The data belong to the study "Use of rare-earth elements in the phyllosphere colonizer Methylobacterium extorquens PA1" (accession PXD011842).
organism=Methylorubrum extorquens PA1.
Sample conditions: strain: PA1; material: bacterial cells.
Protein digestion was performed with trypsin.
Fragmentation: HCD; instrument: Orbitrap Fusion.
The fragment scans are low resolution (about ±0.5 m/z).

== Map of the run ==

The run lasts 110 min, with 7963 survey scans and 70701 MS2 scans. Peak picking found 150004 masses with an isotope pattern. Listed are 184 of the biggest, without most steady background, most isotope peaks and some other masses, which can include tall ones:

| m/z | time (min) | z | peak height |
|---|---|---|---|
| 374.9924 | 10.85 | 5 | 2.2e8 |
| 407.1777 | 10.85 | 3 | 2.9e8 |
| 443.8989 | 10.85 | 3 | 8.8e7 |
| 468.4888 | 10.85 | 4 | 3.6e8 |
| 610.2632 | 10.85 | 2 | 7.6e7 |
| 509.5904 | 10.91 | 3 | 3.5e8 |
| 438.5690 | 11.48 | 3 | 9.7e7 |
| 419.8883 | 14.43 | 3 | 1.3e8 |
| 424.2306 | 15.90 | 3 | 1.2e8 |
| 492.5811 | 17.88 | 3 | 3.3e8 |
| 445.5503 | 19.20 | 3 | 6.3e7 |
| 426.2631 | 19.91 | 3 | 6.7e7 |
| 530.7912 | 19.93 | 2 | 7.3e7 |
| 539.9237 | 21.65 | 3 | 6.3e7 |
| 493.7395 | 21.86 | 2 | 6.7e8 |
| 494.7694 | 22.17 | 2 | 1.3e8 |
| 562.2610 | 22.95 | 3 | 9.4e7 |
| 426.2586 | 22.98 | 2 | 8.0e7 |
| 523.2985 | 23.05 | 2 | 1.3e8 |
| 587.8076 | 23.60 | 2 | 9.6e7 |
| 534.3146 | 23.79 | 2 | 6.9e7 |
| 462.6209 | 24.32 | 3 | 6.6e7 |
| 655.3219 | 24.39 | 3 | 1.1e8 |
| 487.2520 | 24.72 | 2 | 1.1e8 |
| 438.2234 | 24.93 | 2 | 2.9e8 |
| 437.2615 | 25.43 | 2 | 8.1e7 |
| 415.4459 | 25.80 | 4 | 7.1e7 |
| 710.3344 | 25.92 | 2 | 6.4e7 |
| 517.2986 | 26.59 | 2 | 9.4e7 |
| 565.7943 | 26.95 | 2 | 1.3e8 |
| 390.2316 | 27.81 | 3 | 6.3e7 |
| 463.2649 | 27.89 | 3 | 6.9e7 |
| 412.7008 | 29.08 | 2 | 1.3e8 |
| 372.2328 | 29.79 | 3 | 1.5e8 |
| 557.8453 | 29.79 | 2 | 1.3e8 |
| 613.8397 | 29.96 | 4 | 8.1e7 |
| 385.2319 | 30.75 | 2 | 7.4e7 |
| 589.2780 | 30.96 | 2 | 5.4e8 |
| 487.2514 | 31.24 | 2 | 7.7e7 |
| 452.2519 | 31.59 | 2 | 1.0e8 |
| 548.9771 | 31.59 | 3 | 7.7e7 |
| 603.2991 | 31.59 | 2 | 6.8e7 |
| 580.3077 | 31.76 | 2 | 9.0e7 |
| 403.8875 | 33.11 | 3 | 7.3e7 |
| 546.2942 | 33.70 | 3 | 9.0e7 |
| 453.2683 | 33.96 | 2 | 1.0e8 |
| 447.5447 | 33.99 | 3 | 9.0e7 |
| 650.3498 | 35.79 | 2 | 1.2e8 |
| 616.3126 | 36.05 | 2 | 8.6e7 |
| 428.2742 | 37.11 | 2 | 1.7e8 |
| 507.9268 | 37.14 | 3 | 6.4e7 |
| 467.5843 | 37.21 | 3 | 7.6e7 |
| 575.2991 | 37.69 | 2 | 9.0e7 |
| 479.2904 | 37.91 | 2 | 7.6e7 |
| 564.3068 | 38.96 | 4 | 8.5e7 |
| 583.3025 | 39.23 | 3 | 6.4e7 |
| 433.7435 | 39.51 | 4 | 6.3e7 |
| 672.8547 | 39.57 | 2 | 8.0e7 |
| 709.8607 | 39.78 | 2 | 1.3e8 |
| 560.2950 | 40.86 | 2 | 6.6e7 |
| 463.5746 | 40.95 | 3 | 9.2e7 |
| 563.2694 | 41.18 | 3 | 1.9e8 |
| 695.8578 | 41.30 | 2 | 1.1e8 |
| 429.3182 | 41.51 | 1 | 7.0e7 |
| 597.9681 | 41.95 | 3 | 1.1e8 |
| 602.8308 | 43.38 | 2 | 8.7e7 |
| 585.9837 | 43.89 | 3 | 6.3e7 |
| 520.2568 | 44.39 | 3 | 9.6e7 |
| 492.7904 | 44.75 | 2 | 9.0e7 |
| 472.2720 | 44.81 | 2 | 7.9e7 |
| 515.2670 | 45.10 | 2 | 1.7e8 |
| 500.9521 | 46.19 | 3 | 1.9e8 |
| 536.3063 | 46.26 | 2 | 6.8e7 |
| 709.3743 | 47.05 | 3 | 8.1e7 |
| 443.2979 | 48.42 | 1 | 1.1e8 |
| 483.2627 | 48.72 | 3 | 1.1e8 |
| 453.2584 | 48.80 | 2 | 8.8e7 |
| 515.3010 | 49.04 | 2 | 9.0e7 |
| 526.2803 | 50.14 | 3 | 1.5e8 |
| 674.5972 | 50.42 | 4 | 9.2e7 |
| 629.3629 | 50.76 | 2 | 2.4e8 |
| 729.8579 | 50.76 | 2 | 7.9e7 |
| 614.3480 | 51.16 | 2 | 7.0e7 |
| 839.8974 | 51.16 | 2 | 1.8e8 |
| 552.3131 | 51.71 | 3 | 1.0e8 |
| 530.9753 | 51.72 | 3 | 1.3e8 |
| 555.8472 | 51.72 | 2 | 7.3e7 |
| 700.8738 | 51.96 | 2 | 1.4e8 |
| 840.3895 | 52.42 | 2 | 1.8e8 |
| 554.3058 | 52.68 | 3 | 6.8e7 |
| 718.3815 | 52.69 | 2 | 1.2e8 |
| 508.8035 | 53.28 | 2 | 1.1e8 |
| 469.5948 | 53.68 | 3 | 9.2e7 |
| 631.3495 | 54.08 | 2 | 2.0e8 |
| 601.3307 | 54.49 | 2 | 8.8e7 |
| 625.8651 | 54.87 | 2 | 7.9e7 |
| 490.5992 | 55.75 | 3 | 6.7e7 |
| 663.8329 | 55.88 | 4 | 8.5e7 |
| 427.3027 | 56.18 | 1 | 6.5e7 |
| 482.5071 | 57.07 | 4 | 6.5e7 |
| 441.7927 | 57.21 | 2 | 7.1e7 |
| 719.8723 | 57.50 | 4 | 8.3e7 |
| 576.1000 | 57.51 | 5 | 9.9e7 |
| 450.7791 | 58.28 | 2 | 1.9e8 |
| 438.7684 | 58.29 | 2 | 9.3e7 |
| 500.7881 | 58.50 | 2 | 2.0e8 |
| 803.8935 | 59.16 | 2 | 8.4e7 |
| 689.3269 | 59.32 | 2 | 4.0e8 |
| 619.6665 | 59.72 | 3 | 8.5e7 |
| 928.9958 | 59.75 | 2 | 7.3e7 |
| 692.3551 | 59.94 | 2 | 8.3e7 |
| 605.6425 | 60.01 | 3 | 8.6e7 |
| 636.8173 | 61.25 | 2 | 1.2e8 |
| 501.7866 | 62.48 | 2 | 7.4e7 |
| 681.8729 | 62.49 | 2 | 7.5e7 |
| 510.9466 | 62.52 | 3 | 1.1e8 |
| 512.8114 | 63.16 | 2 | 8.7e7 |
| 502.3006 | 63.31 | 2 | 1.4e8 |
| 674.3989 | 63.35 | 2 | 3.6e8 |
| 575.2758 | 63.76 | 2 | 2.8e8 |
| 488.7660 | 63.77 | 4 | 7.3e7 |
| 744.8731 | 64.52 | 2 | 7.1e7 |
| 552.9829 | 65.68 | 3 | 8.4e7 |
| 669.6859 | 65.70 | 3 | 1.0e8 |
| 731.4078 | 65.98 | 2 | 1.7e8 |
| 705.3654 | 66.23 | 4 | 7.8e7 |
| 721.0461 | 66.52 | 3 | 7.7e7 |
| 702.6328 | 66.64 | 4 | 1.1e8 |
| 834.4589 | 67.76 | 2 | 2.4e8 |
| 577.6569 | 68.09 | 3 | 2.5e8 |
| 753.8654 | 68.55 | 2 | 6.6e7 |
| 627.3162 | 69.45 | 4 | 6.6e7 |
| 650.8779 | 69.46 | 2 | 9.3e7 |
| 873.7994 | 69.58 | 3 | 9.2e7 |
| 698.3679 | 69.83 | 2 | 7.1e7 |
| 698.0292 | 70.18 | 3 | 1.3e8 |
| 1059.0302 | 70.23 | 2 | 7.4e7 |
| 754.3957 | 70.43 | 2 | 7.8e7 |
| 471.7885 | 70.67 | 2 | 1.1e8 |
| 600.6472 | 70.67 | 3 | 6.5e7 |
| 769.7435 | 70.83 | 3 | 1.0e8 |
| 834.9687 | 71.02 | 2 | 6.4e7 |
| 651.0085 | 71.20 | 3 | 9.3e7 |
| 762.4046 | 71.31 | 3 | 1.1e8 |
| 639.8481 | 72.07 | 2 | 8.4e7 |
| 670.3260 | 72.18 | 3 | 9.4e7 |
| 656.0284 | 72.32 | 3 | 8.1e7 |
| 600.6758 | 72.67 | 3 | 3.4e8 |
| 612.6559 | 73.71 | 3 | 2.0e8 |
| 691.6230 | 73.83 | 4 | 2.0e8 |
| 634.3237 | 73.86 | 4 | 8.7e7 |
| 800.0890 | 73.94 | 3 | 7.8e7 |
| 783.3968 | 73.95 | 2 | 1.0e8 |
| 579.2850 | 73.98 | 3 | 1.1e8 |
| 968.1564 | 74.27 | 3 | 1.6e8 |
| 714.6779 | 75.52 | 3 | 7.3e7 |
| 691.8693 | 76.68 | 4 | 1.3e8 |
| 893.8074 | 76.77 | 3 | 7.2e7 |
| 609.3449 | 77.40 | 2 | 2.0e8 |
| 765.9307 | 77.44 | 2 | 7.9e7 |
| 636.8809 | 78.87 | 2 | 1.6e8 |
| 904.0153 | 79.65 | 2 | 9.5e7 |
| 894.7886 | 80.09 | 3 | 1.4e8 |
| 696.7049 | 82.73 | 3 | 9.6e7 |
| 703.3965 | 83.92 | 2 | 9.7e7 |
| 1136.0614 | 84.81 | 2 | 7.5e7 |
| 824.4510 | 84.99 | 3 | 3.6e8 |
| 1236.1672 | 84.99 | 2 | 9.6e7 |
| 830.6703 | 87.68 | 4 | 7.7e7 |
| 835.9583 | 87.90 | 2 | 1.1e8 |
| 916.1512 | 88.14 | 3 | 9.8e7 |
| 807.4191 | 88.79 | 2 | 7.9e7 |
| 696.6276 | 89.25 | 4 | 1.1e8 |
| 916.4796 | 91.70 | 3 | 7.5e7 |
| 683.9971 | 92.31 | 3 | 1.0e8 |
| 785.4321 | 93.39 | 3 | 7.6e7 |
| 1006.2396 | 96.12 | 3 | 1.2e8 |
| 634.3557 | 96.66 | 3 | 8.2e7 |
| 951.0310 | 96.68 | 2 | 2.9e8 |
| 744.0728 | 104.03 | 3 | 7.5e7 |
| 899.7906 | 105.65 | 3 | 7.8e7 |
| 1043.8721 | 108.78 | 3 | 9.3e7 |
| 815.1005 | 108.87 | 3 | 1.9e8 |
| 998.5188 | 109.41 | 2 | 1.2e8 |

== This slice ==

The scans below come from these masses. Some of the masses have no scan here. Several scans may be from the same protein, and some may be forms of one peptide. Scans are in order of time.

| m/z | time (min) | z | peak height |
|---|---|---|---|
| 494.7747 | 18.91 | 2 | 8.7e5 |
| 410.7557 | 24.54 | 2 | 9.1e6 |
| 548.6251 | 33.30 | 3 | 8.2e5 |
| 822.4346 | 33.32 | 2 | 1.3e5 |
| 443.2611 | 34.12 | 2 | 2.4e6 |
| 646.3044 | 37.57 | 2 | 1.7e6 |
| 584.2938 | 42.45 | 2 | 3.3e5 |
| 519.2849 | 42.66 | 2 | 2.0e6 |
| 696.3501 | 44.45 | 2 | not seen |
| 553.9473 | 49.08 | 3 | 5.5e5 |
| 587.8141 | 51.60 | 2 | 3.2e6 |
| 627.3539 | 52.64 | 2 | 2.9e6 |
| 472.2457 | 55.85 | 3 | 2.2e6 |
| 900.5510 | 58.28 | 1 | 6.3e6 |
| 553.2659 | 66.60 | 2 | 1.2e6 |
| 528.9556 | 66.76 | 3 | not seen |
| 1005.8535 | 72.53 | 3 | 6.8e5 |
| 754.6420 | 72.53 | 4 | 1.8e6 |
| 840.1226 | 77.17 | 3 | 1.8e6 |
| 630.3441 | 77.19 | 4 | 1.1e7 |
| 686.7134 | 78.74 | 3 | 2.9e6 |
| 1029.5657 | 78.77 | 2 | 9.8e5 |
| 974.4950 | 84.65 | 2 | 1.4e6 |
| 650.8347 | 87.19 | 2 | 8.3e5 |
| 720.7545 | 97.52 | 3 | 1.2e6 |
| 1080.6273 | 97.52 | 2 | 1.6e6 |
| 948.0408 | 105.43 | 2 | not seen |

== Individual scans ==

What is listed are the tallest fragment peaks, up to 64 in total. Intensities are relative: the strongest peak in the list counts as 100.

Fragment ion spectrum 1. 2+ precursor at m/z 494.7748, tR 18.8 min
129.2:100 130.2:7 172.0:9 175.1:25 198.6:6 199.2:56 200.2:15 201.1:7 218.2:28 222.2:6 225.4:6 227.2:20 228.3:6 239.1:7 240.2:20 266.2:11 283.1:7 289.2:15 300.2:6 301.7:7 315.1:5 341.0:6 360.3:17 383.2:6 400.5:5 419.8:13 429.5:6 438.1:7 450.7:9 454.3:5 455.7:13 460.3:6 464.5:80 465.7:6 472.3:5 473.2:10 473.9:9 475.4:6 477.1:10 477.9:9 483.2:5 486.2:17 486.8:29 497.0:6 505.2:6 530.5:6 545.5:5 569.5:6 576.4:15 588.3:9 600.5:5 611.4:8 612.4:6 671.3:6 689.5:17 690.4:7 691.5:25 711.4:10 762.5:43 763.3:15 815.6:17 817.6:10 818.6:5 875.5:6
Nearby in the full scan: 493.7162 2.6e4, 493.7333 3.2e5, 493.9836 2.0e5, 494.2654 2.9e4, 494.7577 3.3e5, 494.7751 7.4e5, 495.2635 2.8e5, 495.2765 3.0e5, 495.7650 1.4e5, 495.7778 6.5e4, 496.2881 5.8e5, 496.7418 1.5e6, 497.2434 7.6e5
Annotation: 172.0 -> b1, 218.2 -> y2, 289.2 -> y3, 300.2 -> b2, 360.3 -> y4, 383.2 -> b3-H2O, 475.4 -> y5, 588.3 -> y6, 611.4 -> b5-H2O, 689.5 -> y7, 690.4 -> y7 iso1, 817.6 -> y8, 818.6 -> y8 iso1
Rank 1: [+43.0058]-QKTLDAAKA
Certainty: likely, 80%
Could also be: QK[+43.0058]TLDAAKA (long shot, 5%); another sequence or form (long shot, 15%)
The site of the modification is ambiguous.
Source protein: Large ribosomal subunit protein uL29 (rpmC, A0A1S1P9L8, Methylorubrum extorquens)

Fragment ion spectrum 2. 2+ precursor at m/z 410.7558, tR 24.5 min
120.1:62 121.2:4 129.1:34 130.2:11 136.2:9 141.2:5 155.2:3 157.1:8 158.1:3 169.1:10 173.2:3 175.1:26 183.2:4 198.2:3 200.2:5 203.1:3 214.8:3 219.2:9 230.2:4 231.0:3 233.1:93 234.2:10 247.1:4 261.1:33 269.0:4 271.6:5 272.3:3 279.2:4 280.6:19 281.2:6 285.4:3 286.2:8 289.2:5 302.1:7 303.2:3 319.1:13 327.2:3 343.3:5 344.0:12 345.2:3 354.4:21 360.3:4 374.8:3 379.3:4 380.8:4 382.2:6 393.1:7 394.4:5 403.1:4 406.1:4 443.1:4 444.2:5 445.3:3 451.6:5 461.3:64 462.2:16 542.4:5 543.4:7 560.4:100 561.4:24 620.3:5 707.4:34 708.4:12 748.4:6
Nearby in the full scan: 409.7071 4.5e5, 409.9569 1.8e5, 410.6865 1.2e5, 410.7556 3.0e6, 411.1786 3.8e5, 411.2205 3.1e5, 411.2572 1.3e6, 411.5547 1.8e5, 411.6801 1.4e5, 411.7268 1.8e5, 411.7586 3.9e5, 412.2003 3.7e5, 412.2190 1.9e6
Annotation: 120.1 -> immonium F, 157.1 -> y1-H2O, 175.1 -> y1, 233.1 -> a2, 261.1 -> b2, 280.6 -> y5²⁺, 343.3 -> y3-NH3, 354.4 -> y6²⁺, 360.3 -> y3, 461.3 -> b4, 462.2 -> b4 iso1, 542.4 -> y5-H2O, 543.4 -> y5-NH3, 560.4 -> y5, 561.4 -> y5 iso1, 707.4 -> y6, 708.4 -> y6 iso1
Rank 1: IFLSKGR
Certainty: very likely, 85%
Could also be: another sequence or form (long shot, 15%)
Source protein: Uncharacterized protein (KEC54_02210, A0AAX3WFW2, Methylorubrum extorquens)

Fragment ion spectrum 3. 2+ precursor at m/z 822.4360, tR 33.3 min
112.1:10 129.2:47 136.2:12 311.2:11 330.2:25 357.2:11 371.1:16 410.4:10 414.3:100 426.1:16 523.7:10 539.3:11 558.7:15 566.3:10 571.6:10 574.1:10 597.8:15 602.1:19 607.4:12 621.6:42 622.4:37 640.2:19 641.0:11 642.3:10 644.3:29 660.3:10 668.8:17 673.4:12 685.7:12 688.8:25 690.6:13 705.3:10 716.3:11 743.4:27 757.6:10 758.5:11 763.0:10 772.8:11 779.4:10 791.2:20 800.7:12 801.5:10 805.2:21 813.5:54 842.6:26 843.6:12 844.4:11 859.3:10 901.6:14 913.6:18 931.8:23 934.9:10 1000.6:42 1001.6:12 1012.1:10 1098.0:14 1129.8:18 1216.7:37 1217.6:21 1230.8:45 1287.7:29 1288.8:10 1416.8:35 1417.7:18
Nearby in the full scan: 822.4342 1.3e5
Annotation: 357.2 -> b3, 410.4 -> b4-H2O, 414.3 -> y4, 642.3 -> y6, 644.3 -> b6, 743.4 -> y7, 758.5 -> y15²⁺, 813.5 -> parent-H2O²⁺, 842.6 -> y8, 843.6 -> y8 iso1, 901.6 -> b9, 913.6 -> y9, 1000.6 -> y10, 1001.6 -> y10 iso1, 1216.7 -> y12, 1217.6 -> y12 iso1, 1230.8 -> b12, 1287.7 -> y13, 1288.8 -> y13 iso1, 1416.8 -> y14, 1417.7 -> y14 iso1
Rank 1: KVEASESAVTIDAPAR
Certainty: near certain, 99%
Source protein: Quinoprotein dehydrogenase-associated SoxYZ-like carrier (KEC54_10080, A0AAX3WK80, Methylorubrum extorquens)

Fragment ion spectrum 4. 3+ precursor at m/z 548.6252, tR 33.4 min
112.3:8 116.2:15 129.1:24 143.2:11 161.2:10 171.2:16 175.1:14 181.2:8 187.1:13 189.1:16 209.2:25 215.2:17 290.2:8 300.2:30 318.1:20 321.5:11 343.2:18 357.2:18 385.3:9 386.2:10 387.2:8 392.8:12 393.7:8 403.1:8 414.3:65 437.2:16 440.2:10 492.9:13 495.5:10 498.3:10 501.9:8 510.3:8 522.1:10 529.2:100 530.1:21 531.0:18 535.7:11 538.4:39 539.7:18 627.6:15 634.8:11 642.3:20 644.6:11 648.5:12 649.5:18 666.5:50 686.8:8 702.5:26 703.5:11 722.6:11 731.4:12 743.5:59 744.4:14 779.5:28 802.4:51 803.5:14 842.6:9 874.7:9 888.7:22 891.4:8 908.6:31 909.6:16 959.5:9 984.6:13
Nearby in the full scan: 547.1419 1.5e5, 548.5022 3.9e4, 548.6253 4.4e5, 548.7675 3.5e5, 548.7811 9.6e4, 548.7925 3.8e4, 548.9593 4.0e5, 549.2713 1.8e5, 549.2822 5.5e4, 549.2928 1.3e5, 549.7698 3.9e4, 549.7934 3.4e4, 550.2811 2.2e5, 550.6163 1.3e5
Same neutral mass as scan 3, in a different charge state and at about the same time. Recurring here: scan 3's b3, y4, y7 and y8.
Annotation: 175.1 -> y1, 343.2 -> y3, 357.2 -> b3, 414.3 -> y4, 501.9 -> b10²⁺, 529.2 -> y5, 530.1 -> y5 iso1, 642.3 -> y6 or b13-H2O²⁺, 644.6 -> y13²⁺, 731.4 -> b7, 743.5 -> y7, 744.4 -> y7 iso1, 802.4 -> b8, 803.5 -> b8 iso1, 842.6 -> y8, 984.6 -> b10-H2O
Rank 1: KVEASESAVTIDAPAR
Certainty: near certain, 99%
Source protein: Quinoprotein dehydrogenase-associated SoxYZ-like carrier (KEC54_10080, A0AAX3WK80, Methylorubrum extorquens)

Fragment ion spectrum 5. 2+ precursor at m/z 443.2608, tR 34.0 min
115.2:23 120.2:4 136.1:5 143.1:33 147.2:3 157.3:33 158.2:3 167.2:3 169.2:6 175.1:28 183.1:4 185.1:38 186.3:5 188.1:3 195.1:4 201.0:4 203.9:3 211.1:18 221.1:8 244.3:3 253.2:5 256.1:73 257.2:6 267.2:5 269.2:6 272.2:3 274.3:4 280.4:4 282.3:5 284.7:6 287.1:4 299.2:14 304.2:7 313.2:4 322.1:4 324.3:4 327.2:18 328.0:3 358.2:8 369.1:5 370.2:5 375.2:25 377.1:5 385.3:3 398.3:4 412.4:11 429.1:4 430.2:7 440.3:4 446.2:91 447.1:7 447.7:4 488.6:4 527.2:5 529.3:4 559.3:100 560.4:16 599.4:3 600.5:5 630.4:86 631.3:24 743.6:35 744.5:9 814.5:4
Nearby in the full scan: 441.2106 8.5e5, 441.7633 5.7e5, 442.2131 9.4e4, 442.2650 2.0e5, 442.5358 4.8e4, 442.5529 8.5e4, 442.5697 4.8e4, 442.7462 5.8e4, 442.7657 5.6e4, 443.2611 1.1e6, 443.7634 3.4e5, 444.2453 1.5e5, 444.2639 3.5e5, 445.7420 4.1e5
Annotation: 115.2 -> a2, 143.1 -> b2, 175.1 -> y1, 256.1 -> b3, 287.1 -> y2-NH3, 299.2 -> a4, 304.2 -> y2, 327.2 -> b4, 358.2 -> y3-NH3, 375.2 -> y3, 440.3 -> b5, 446.2 -> y4, 447.1 -> y4 iso1, 559.3 -> y5, 560.4 -> y5 iso1, 630.4 -> y6, 631.3 -> y6 iso1, 743.6 -> y7, 744.5 -> y7 iso1, 814.5 -> y8
Rank 1: AALALAAER
Certainty: near certain, 99%
Source protein: Histidinol dehydrogenase (hisD, A0AAX3WNW1, Methylorubrum extorquens)

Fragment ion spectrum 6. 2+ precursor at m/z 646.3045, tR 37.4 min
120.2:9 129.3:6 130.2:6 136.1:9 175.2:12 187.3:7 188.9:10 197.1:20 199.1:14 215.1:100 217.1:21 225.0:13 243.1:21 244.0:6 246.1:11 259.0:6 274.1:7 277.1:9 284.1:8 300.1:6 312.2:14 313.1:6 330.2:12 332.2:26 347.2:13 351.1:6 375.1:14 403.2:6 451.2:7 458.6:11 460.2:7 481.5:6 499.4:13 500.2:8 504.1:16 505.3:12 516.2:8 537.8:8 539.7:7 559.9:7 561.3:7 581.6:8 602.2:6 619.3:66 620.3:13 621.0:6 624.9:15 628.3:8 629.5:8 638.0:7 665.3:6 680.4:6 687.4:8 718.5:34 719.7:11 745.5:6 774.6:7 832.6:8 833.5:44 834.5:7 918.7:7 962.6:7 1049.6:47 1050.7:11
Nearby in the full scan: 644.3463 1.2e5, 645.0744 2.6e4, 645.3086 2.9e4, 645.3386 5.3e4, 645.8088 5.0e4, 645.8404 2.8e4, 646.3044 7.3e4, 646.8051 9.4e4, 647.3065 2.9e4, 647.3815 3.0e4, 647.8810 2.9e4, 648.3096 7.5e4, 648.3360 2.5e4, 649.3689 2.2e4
Annotation: 175.2 -> y1, 215.1 -> a2, 225.0 -> b2-H2O, 243.1 -> b2, 274.1 -> y2, 312.2 -> b3-H2O, 330.2 -> b3, 375.1 -> y3, 504.1 -> y4, 602.2 -> y5-NH3, 619.3 -> y5, 620.3 -> y5 iso1, 718.5 -> y6, 833.5 -> y7, 834.5 -> y7 iso1, 962.6 -> y8, 1049.6 -> y9, 1050.7 -> y9 iso1
Rank 1: EISEDVDETVR
Certainty: near certain, 99%
Source protein: Histidinol dehydrogenase (hisD, A0AAX3WNW1, Methylorubrum extorquens)

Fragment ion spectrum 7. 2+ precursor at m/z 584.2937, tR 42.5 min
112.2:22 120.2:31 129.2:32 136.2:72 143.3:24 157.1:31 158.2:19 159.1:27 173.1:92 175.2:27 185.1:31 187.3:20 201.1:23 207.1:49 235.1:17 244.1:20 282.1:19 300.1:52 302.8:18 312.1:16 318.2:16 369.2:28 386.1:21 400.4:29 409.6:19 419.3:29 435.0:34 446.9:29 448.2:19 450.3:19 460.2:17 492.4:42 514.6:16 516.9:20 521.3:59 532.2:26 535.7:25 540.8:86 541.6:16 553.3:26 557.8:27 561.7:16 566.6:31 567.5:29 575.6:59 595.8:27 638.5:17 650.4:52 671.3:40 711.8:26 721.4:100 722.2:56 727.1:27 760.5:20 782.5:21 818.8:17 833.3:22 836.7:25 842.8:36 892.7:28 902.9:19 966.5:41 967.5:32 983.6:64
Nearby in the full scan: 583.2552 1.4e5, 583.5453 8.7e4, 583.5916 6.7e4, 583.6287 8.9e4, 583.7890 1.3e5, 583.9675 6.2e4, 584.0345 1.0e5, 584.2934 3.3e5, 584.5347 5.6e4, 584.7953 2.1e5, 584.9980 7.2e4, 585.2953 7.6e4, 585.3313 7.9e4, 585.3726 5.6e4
Annotation: 120.2 -> immonium F, 157.1 -> a2, 175.2 -> y1, 185.1 -> b2, 282.1 -> b3-H2O, 300.1 -> b3, 419.3 -> a4, 435.0 -> y7²⁺, 450.3 -> y3, 492.4 -> y8²⁺, 521.3 -> y4, 540.8 -> y9²⁺, 575.6 -> parent-H2O²⁺, 650.4 -> y5, 721.4 -> y6, 983.6 -> y8
Rank 1: SPDFAEAFKR
Certainty: near certain, 99%
Source protein: Histidinol dehydrogenase (hisD, A0AAX3WNW1, Methylorubrum extorquens)

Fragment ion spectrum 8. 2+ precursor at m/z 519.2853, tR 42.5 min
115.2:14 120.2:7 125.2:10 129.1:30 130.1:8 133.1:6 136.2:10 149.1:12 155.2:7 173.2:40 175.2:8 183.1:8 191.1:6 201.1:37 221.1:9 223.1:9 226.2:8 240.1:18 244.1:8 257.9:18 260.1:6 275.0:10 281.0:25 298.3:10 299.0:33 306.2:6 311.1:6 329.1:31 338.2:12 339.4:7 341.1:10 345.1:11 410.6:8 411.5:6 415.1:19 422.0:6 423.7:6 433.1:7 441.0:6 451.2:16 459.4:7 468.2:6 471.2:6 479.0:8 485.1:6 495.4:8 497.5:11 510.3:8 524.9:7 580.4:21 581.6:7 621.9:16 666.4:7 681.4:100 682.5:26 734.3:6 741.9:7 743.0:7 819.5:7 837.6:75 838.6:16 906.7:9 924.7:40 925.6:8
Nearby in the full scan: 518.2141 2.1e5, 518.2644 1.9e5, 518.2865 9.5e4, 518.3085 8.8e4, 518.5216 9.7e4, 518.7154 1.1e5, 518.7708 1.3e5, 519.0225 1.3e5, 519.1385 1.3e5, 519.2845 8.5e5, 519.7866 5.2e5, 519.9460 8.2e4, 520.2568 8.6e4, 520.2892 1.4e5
Annotation: 136.2 -> immonium Y, 173.2 -> a2, 175.2 -> y1, 183.1 -> b2-H2O, 201.1 -> b2, 240.1 -> b3-H2O, 338.2 -> y2, 341.1 -> y5²⁺, 451.2 -> y3, 510.3 -> parent-H2O²⁺, 580.4 -> y4, 681.4 -> y5, 682.5 -> y5 iso1, 819.5 -> y7-H2O, 837.6 -> y7, 838.6 -> y7 iso1, 924.7 -> y8, 925.6 -> y8 iso1
Rank 1: LSGVTEIYR
Certainty: near certain, 99%
Source protein: Histidinol dehydrogenase (hisD, A0AAX3WNW1, Methylorubrum extorquens)

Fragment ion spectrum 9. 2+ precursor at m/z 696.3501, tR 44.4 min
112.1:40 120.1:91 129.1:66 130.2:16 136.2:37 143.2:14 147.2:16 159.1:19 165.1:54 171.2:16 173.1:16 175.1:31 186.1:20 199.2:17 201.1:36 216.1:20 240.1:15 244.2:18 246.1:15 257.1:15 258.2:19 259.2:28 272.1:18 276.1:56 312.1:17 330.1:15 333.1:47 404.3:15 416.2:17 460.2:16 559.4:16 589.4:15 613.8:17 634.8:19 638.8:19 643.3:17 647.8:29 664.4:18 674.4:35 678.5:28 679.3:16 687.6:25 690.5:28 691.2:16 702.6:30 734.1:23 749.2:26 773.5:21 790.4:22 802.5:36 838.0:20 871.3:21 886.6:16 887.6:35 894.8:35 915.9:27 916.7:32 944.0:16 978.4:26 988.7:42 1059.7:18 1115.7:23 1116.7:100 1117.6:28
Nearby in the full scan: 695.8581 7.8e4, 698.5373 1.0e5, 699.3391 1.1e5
Annotation: 175.1 -> y1, 246.1 -> y2, 258.2 -> b2-H2O, 259.2 -> b2-NH3, 276.1 -> b2, 333.1 -> b3, 404.3 -> b4, 460.2 -> y4, 589.4 -> y5, 687.6 -> parent-H2O²⁺, 690.5 -> b7, 702.6 -> y6, 887.6 -> y8, 988.7 -> y9, 1059.7 -> y10, 1116.7 -> y11, 1117.6 -> y11 iso1
Rank 1: FQGATGQLEN[+0.9840]VAR
Certainty: very likely, 95%
Source protein: Large ribosomal subunit protein uL29 (rpmC, A0A1S1P9L8, Methylorubrum extorquens)

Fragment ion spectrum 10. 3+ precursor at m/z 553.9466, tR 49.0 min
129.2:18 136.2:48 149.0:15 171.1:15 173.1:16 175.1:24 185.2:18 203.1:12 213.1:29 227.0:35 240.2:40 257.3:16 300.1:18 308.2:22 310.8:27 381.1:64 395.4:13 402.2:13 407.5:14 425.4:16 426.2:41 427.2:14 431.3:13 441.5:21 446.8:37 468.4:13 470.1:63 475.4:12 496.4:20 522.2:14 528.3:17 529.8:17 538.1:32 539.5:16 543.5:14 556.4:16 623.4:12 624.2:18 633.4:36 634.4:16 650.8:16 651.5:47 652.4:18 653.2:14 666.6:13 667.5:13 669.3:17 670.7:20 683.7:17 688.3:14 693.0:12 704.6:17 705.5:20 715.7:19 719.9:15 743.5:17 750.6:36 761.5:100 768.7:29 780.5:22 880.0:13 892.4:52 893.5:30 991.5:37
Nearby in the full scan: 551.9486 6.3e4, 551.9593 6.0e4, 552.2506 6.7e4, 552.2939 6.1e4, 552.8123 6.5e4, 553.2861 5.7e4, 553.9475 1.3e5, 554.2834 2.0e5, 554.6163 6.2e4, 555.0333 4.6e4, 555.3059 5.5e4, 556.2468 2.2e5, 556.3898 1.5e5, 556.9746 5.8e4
Annotation: 136.2 -> immonium Y, 175.1 -> y1, 240.2 -> b2-NH3, 257.3 -> b2, 300.1 -> a3, 381.1 -> y7²⁺, 426.2 -> b4-NH3, 427.2 -> b4-NH3 iso1, 446.8 -> y8²⁺, 470.1 -> y4, 496.4 -> y9²⁺, 556.4 -> b5, 624.2 -> b12²⁺, 633.4 -> y5, 634.4 -> y5 iso1, 669.3 -> b6, 693.0 -> b13²⁺, 743.5 -> b14²⁺, 761.5 -> y7, 892.4 -> y8, 893.5 -> y8 iso1, 991.5 -> y9
Rank 1: QQADLIVMGAYGHTR
Certainty: near certain, 99%
Source protein: UspA domain-containing protein (TK0001_4715, A0A2N9AVN2, Methylorubrum extorquens)

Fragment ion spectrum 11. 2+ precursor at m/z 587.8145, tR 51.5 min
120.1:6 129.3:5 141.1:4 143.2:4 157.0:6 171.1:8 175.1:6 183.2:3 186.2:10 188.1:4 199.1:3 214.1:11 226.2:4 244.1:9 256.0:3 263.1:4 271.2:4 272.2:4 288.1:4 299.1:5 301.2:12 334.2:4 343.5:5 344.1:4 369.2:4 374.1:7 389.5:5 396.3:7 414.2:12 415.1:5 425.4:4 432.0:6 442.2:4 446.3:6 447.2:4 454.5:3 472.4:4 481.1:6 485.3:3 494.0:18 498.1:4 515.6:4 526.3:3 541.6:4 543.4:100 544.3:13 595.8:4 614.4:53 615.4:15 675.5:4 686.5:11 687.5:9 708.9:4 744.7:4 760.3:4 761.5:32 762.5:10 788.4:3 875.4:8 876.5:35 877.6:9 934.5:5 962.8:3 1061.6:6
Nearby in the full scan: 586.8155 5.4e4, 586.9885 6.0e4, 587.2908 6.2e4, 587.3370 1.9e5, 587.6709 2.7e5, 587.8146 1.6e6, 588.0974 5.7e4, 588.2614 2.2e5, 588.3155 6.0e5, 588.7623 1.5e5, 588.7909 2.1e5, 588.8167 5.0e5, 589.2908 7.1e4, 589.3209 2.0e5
Annotation: 120.1 -> immonium F, 143.2 -> a2, 171.1 -> b2, 175.1 -> y1, 272.2 -> y5²⁺, 288.1 -> y2, 396.3 -> b4-H2O, 414.2 -> b4, 446.3 -> y4, 494.0 -> y9-H2O²⁺, 526.3 -> y5-NH3, 543.4 -> y5, 614.4 -> y6, 615.4 -> y6 iso1, 761.5 -> y7, 762.5 -> y7 iso1, 876.5 -> y8, 877.6 -> y8 iso1, 1061.6 -> y10
Rank 1: LGQDFAPASLR
Certainty: near certain, 99%
Source protein: Histidinol dehydrogenase (hisD, A0AAX3WNW1, Methylorubrum extorquens)

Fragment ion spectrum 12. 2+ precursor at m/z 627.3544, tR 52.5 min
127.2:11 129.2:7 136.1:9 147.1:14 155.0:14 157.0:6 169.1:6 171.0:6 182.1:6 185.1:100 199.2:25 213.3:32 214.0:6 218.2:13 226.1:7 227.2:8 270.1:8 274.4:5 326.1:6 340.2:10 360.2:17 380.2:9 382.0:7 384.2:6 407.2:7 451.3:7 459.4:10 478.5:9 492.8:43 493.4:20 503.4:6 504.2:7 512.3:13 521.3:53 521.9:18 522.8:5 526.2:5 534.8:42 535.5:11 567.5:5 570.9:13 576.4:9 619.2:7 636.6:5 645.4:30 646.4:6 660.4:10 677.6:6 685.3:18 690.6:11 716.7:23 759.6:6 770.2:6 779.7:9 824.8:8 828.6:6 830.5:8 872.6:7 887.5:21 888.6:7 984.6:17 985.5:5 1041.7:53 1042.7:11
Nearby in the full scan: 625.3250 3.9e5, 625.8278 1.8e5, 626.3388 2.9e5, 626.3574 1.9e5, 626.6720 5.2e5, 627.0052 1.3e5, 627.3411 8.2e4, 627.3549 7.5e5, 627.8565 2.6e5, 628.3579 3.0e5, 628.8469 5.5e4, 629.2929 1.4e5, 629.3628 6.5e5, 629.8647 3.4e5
Annotation: 129.2 -> y1-H2O, 147.1 -> y1, 185.1 -> a2, 213.3 -> b2, 218.2 -> y2, 270.1 -> b3, 360.2 -> y4, 459.4 -> y5, 492.8 -> y10²⁺, 521.3 -> y11²⁺, 570.9 -> y12²⁺, 645.4 -> y6, 646.4 -> y6 iso1, 830.5 -> y8, 887.5 -> y9, 888.6 -> y9 iso1, 984.6 -> y10, 985.5 -> y10 iso1, 1041.7 -> y11, 1042.7 -> y11 iso1
Rank 1: IVGPGNAWVAAAK
Certainty: near certain, 99%
Source protein: Histidinol dehydrogenase (hisD, A0AAX3WNW1, Methylorubrum extorquens)

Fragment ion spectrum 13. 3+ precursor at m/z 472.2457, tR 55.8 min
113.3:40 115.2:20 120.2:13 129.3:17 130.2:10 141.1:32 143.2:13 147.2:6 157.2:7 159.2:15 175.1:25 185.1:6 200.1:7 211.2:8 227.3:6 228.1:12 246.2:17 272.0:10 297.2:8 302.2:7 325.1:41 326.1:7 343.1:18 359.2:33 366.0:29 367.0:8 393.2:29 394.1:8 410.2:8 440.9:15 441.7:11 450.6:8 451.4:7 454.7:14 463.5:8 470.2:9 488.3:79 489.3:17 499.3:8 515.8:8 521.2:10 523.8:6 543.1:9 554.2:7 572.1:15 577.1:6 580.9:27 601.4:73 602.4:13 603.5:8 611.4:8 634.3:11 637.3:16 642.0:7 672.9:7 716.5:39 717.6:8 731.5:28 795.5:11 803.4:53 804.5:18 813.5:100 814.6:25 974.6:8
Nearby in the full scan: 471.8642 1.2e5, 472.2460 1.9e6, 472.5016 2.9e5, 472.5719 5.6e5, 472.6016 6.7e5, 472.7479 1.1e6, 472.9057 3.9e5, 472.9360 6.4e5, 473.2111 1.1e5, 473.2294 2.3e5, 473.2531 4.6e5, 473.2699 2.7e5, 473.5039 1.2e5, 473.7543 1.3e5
Annotation: no ion series assigned
Rank 1: no confident match

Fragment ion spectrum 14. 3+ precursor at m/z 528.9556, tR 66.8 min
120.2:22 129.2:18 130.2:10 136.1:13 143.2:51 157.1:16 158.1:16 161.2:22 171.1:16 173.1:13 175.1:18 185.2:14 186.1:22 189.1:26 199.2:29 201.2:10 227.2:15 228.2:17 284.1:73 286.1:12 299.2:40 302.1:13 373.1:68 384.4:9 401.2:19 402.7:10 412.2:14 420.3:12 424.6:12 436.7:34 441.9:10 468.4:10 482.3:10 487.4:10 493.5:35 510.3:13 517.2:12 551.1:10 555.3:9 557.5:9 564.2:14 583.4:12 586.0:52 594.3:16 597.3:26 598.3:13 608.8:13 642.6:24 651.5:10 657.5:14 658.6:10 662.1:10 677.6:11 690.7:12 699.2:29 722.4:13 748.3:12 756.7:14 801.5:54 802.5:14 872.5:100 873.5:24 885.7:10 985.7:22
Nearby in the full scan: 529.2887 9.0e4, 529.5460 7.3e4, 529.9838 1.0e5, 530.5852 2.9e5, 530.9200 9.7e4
Annotation: 120.2 -> immonium F, 157.1 -> y1-H2O, 161.2 -> a2, 171.1 -> b2-H2O, 175.1 -> y1, 189.1 -> b2, 284.1 -> b3-H2O, 299.2 -> y5²⁺, 302.1 -> b3, 373.1 -> y3, 401.2 -> y7²⁺, 436.7 -> y8²⁺, 493.5 -> y9²⁺, 510.3 -> y4, 586.0 -> y11²⁺, 597.3 -> y5, 598.3 -> y5 iso1, 642.6 -> y12²⁺, 699.2 -> y13²⁺, 801.5 -> y7, 802.5 -> y7 iso1, 872.5 -> y8, 873.5 -> y8 iso1
Rank 1: STLLNAIAGFSHPTR
Certainty: near certain, 99%
Source protein: ABC transporter ATP-binding protein (KEC54_07120, A0AAX3WIA8, Methylorubrum extorquens)

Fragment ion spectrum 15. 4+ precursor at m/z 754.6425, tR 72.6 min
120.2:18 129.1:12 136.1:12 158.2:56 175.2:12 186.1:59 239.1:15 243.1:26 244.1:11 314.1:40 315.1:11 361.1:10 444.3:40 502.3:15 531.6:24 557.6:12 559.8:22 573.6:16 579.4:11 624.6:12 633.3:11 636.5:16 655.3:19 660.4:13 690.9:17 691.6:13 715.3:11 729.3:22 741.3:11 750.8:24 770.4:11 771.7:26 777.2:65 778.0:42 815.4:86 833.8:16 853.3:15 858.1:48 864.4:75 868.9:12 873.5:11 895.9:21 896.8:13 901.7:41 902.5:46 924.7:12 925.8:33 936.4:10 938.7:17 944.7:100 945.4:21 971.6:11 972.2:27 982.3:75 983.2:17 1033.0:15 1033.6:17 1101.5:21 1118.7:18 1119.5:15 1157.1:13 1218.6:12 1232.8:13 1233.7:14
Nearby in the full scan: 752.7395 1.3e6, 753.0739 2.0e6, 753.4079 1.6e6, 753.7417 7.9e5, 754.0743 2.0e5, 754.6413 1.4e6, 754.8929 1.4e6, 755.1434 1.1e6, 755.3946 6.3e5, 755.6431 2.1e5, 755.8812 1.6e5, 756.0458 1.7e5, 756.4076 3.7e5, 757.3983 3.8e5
Annotation: 120.2 -> immonium F, 136.1 -> immonium Y, 158.2 -> a2, 175.2 -> y1, 186.1 -> b2, 243.1 -> b3, 314.1 -> b4, 444.3 -> y4, 559.8 -> y11²⁺, 655.3 -> y19³⁺, 690.9 -> y13²⁺, 777.2 -> y15²⁺ or y23³⁺, 815.4 -> b9, 833.8 -> y16²⁺, 868.9 -> y17²⁺, 901.7 -> y26³⁺, 982.3 -> y19²⁺, 1033.0 -> y20²⁺, 1118.7 -> y11, 1119.5 -> y11 iso1
Rank 1: NAGAIFLGAHTPEAIGDYVGGPNHVLPTAR
Certainty: near certain, 99%
Source protein: Histidinol dehydrogenase (hisD, A0AAX3WNW1, Methylorubrum extorquens)

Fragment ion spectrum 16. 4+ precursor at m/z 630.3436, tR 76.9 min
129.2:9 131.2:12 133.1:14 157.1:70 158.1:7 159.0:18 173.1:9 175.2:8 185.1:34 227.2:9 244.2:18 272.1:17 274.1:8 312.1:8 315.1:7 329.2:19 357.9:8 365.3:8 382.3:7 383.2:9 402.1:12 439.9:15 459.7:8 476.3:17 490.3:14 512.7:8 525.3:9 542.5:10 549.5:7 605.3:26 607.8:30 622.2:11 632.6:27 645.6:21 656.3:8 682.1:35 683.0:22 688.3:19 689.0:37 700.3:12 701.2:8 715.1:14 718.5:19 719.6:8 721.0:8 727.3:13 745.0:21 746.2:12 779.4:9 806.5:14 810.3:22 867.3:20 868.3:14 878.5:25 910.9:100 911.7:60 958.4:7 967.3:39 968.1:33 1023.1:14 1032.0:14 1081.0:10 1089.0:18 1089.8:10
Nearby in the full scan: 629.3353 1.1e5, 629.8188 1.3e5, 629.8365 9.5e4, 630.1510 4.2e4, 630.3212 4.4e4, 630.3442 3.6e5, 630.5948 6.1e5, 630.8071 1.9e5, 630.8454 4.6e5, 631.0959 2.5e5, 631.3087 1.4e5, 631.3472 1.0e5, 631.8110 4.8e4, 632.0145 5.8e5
Annotation: 157.1 -> a2 or y1-H2O, 175.2 -> y1, 185.1 -> b2, 244.2 -> a3, 272.1 -> b3, 315.1 -> a4, 402.1 -> y3, 549.5 -> y4, 745.0 -> y12²⁺, 806.5 -> y6, 867.3 -> y14²⁺, 910.9 -> y15²⁺, 967.3 -> y16²⁺, 1089.0 -> y18²⁺
Rank 1: ALSADQLSDELISLKKEQFNLR
Certainty: near certain, 99%
Source protein: Large ribosomal subunit protein uL29 (rpmC, A0A1S1P9L8, Methylorubrum extorquens)

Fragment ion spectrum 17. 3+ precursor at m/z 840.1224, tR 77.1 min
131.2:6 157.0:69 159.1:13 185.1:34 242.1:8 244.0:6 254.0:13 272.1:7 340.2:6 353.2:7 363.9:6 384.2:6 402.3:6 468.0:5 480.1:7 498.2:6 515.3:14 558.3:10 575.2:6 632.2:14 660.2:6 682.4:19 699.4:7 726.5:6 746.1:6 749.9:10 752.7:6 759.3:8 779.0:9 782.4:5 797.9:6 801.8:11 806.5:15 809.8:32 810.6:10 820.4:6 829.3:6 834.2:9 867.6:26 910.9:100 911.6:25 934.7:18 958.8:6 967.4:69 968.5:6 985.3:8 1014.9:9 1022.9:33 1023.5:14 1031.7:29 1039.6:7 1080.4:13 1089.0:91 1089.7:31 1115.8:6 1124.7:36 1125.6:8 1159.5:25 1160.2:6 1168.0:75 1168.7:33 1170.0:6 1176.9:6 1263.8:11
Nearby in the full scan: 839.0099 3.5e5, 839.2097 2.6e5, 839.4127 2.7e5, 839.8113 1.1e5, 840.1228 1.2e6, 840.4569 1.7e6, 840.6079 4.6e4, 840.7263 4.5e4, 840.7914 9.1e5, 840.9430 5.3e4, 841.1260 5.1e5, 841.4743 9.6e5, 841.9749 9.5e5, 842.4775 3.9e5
The same neutral mass as scan 16, at another charge and at about the same time. Recurring here: scan 16's b2, b3, y3, y6, y15²⁺, y16²⁺ and y18²⁺.
Annotation: 157.0 -> a2 or y1-H2O, 185.1 -> b2, 272.1 -> b3, 402.3 -> y3, 468.0 -> y7²⁺, 558.3 -> a6, 632.2 -> y10²⁺, 682.4 -> b7-NH3, 699.4 -> b7, 749.9 -> y19³⁺, 779.0 -> y20³⁺, 806.5 -> y6, 809.8 -> y13²⁺, 834.2 -> parent-H2O³⁺, 910.9 -> y15²⁺, 934.7 -> y7, 967.4 -> y16²⁺, 1089.0 -> y18²⁺, 1168.0 -> y20²⁺
Rank 1: ALSADQLSDELISLKKEQFNLR
Certainty: near certain, 99%
Source protein: Large ribosomal subunit protein uL29 (rpmC, A0A1S1P9L8, Methylorubrum extorquens)

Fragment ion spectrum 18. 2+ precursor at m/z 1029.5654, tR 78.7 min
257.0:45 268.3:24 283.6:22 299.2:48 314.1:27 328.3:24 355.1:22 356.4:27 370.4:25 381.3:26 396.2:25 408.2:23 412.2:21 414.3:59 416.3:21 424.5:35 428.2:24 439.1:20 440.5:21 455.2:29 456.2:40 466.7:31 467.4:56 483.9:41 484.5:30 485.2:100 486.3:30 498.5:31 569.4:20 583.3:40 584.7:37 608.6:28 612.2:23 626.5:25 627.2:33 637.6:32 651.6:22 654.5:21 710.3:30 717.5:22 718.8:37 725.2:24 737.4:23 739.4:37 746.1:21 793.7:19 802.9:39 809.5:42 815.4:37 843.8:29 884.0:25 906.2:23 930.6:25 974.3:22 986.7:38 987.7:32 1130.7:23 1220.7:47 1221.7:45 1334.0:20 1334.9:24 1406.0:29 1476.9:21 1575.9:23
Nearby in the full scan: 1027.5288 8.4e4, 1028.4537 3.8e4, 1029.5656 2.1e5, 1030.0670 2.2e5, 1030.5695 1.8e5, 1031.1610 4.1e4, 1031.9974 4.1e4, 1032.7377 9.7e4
Annotation: 299.2 -> y3-H2O, 396.2 -> b5-NH3 or y4-H2O, 414.3 -> y4, 485.2 -> y5, 486.3 -> y5 iso1, 583.3 -> b7, 626.5 -> a8, 654.5 -> b8, 725.2 -> b9, 986.7 -> y10, 1220.7 -> y12, 1221.7 -> y12 iso1
Rank 1: VGGAQAVAALAYGTETIAPVAK
Certainty: very likely, 90%
Source protein: Histidinol dehydrogenase (hisD, A0AAX3WNW1, Methylorubrum extorquens)

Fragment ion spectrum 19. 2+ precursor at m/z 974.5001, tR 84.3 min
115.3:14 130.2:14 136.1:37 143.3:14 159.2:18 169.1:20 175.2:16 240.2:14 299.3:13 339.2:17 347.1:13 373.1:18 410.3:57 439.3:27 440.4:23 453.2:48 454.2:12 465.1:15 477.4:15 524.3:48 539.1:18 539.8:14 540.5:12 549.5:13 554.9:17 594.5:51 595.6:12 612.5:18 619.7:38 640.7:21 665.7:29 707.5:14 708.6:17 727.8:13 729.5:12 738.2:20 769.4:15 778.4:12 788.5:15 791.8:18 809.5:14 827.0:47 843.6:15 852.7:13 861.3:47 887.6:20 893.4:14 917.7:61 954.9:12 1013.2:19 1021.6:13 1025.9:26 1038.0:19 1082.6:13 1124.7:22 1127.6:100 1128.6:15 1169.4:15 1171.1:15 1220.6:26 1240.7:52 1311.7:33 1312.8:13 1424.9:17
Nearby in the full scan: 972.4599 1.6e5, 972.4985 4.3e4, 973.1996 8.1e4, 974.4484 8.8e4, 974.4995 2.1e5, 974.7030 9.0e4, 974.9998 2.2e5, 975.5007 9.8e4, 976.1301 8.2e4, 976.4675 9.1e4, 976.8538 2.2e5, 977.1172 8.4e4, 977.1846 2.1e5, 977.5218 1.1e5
Annotation: 115.3 -> b1, 175.2 -> y1, 453.2 -> b5, 454.2 -> b5 iso1, 524.3 -> b6, 707.5 -> y7-H2O, 708.6 -> b8, 861.3 -> y18²⁺, 917.7 -> y19²⁺, 1127.6 -> y11, 1128.6 -> y11 iso1, 1240.7 -> y12, 1311.7 -> y13, 1312.8 -> y13 iso1, 1424.9 -> y14
Rank 1: [+43.0058]-ALGPAAIALGESEGLDGHAR
Certainty: very likely, 90%
Source protein: Histidinol dehydrogenase (hisD, A0AAX3WNW1, Methylorubrum extorquens)

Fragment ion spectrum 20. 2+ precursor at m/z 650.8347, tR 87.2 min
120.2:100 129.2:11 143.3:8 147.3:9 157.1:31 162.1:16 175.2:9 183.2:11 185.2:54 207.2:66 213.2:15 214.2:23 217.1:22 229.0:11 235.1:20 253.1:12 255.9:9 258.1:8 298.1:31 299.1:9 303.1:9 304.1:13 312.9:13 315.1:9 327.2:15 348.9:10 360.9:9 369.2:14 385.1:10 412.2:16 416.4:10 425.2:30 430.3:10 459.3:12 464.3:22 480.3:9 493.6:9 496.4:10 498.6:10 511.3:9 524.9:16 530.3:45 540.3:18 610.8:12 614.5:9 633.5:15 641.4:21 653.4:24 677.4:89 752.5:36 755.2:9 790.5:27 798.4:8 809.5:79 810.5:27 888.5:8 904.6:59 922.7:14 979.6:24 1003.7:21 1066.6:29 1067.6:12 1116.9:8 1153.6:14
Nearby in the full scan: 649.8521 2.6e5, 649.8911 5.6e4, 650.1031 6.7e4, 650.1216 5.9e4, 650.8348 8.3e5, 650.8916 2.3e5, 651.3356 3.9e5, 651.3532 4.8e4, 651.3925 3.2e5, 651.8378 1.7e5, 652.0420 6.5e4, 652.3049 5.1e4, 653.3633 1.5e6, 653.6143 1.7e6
Annotation: 129.2 -> y1-H2O, 147.3 -> y1, 207.2 -> a2, 217.1 -> b2-H2O, 235.1 -> b2, 425.2 -> y3, 464.3 -> a5, 540.3 -> y4, 653.4 -> y5, 752.5 -> y6, 809.5 -> y7, 810.5 -> y7 iso1, 922.7 -> y8, 979.6 -> y9, 1066.6 -> y10, 1067.6 -> y10 iso1, 1153.6 -> y11
Rank 1: FSSGLGVLDFMK
Certainty: near certain, 99%
Source protein: Histidinol dehydrogenase (hisD, A0AAX3WNW1, Methylorubrum extorquens)

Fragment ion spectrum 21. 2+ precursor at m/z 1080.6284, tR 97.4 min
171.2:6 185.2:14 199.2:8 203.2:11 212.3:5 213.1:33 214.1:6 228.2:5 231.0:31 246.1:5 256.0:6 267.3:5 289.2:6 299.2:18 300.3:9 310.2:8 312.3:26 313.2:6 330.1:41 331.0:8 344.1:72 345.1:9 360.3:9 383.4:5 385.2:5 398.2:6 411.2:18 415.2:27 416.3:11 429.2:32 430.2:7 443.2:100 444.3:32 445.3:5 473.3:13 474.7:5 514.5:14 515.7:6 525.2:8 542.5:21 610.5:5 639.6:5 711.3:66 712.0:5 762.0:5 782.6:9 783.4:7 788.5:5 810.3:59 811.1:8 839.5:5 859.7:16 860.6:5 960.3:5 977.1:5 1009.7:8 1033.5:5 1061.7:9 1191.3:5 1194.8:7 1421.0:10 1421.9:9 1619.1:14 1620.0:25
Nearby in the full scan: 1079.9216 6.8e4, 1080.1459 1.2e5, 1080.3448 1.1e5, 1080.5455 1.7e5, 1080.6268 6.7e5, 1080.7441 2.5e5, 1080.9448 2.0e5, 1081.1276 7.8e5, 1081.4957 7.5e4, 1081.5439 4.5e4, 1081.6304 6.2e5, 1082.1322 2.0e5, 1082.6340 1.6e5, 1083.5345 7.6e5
Annotation: 185.2 -> a2, 213.1 -> b2, 289.2 -> y3, 344.1 -> b3, 360.3 -> y4, 415.2 -> a4, 443.2 -> b4, 444.3 -> b4 iso1, 473.3 -> y5, 514.5 -> a5, 542.5 -> b5, 639.6 -> b6, 711.3 -> y14²⁺, 782.6 -> y8, 810.3 -> y16²⁺, 859.7 -> y17²⁺, 1009.7 -> y10, 1194.8 -> y12, 1421.0 -> y14, 1421.9 -> y14 iso1, 1619.1 -> y16
Rank 1: IVMVVPTPEGQLNPLVLAAAK
Certainty: near certain, 99%
Source protein: Histidinol dehydrogenase (hisD, A0AAX3WNW1, Methylorubrum extorquens)

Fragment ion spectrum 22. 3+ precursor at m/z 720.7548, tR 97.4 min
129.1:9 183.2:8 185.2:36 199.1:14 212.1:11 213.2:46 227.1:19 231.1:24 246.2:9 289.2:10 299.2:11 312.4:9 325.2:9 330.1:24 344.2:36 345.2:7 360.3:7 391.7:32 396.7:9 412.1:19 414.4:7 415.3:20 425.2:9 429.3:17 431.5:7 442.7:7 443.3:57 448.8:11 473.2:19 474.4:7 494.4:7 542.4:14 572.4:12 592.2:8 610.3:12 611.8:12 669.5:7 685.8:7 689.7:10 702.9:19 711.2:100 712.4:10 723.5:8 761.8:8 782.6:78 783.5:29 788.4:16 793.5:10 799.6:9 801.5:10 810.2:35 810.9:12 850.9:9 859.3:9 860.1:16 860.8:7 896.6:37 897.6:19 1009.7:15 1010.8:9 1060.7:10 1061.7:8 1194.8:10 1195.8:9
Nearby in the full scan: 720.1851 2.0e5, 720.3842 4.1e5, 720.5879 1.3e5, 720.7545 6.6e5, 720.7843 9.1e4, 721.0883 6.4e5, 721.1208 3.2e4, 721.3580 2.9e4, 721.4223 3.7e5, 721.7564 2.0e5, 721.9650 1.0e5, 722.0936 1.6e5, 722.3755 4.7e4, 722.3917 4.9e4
Same neutral mass as scan 21, at another charge and at about the same time. Recurring here: scan 21's b5, y3, y4, y8, y10, y12, y14²⁺ and y16²⁺.
Annotation: 129.1 -> y1-H2O, 185.2 -> a2, 213.2 -> b2, 289.2 -> y3, 344.2 -> b3, 360.3 -> y4, 391.7 -> y8²⁺, 415.3 -> a4, 443.3 -> b4, 448.8 -> y9²⁺, 542.4 -> b5, 572.4 -> y6, 711.2 -> y14²⁺, 761.8 -> y15²⁺, 782.6 -> y8, 783.5 -> y8 iso1, 810.2 -> y16²⁺, 896.6 -> y9, 897.6 -> y9 iso1, 1009.7 -> y10, 1010.8 -> y10 iso1, 1194.8 -> y12, 1195.8 -> y12 iso1
Rank 1: IVMVVPTPEGQLNPLVLAAAK
Certainty: near certain, 99%
Source protein: Histidinol dehydrogenase (hisD, A0AAX3WNW1, Methylorubrum extorquens)

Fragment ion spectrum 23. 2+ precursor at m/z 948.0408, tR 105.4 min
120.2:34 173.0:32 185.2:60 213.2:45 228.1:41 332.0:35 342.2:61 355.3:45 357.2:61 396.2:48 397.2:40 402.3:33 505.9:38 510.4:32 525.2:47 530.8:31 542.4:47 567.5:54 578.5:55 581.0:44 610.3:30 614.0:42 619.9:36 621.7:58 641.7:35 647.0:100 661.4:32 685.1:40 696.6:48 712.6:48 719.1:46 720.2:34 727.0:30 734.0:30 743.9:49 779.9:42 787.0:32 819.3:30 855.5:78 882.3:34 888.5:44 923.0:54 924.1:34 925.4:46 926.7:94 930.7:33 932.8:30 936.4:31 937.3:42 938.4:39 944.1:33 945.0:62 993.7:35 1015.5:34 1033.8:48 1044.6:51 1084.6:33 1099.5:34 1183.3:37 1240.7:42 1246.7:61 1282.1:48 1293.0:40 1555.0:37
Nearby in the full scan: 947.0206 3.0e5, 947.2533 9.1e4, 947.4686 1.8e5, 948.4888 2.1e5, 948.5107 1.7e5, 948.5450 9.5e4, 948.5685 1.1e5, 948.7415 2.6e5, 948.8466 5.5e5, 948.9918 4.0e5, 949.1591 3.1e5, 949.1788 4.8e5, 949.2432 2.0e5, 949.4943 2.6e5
Annotation: no ion series assigned
Rank 1: not identified

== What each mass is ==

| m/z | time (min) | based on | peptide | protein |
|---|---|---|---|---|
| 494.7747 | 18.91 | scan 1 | [+43.0058]-QKTLDAAKA (site uncertain) | rpmC |
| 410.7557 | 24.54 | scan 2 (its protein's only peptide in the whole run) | IFLSKGR | Uncharacterized protein (A0AAX3WFW2) (rests on one peptide) |
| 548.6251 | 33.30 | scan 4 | KVEASESAVTIDAPAR | Quinoprotein dehydrogenase-associated SoxYZ-like carrier (A0AAX3WK80) |
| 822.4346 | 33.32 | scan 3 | KVEASESAVTIDAPAR | Quinoprotein dehydrogenase-associated SoxYZ-like carrier (A0AAX3WK80) |
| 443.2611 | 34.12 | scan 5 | AALALAAER | hisD |
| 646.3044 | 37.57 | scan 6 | EISEDVDETVR | hisD |
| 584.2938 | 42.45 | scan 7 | SPDFAEAFKR | hisD |
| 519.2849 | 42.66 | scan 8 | LSGVTEIYR | hisD |
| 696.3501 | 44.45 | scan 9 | FQGATGQLEN[+0.9840]VAR | rpmC |
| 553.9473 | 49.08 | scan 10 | QQADLIVMGAYGHTR | UspA domain-containing protein (A0A2N9AVN2) |
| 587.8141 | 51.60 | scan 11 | LGQDFAPASLR | hisD |
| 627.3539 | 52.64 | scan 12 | IVGPGNAWVAAAK | hisD |
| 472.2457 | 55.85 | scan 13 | no label | - |
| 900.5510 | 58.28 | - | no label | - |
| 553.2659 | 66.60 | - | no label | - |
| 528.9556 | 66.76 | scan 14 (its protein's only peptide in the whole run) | STLLNAIAGFSHPTR | ABC transporter ATP-binding protein (A0AAX3WIA8) (rests on one peptide) |
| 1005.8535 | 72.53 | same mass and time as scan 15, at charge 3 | NAGAIFLGAHTPEAIGDYVGGPNHVLPTAR | hisD |
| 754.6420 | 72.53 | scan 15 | NAGAIFLGAHTPEAIGDYVGGPNHVLPTAR | hisD |
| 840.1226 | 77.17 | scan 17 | ALSADQLSDELISLKKEQFNLR | rpmC |
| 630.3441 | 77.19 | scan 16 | ALSADQLSDELISLKKEQFNLR | rpmC |
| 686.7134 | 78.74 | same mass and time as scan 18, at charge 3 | VGGAQAVAALAYGTETIAPVAK | hisD |
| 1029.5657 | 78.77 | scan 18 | VGGAQAVAALAYGTETIAPVAK | hisD |
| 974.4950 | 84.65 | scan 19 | [+43.0058]-ALGPAAIALGESEGLDGHAR | hisD |
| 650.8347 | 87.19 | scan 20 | FSSGLGVLDFMK | hisD |
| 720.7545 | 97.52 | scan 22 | IVMVVPTPEGQLNPLVLAAAK | hisD |
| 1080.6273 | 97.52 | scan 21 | IVMVVPTPEGQLNPLVLAAAK | hisD |
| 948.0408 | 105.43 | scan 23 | no label | - |

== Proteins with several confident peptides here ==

- Scans 1, 9, 16 and 17: 3 peptides of Large ribosomal subunit protein uL29 (rpmC, A0A1S1P9L8, Methylorubrum extorquens). These scans cover residues 12-46 and 63-71 of its 71 residues.
- Scans 5, 6, 7, 8, 11, 12, 15, 18, 19, 20, 21 and 22: 11 peptides of Histidinol dehydrogenase (hisD, A0AAX3WNW1, Methylorubrum extorquens). These scans cover residues 8-17, 24-34, 58-68, 87-95, 158-222, 346-375, 379-390 and 404-423 of its 431 residues.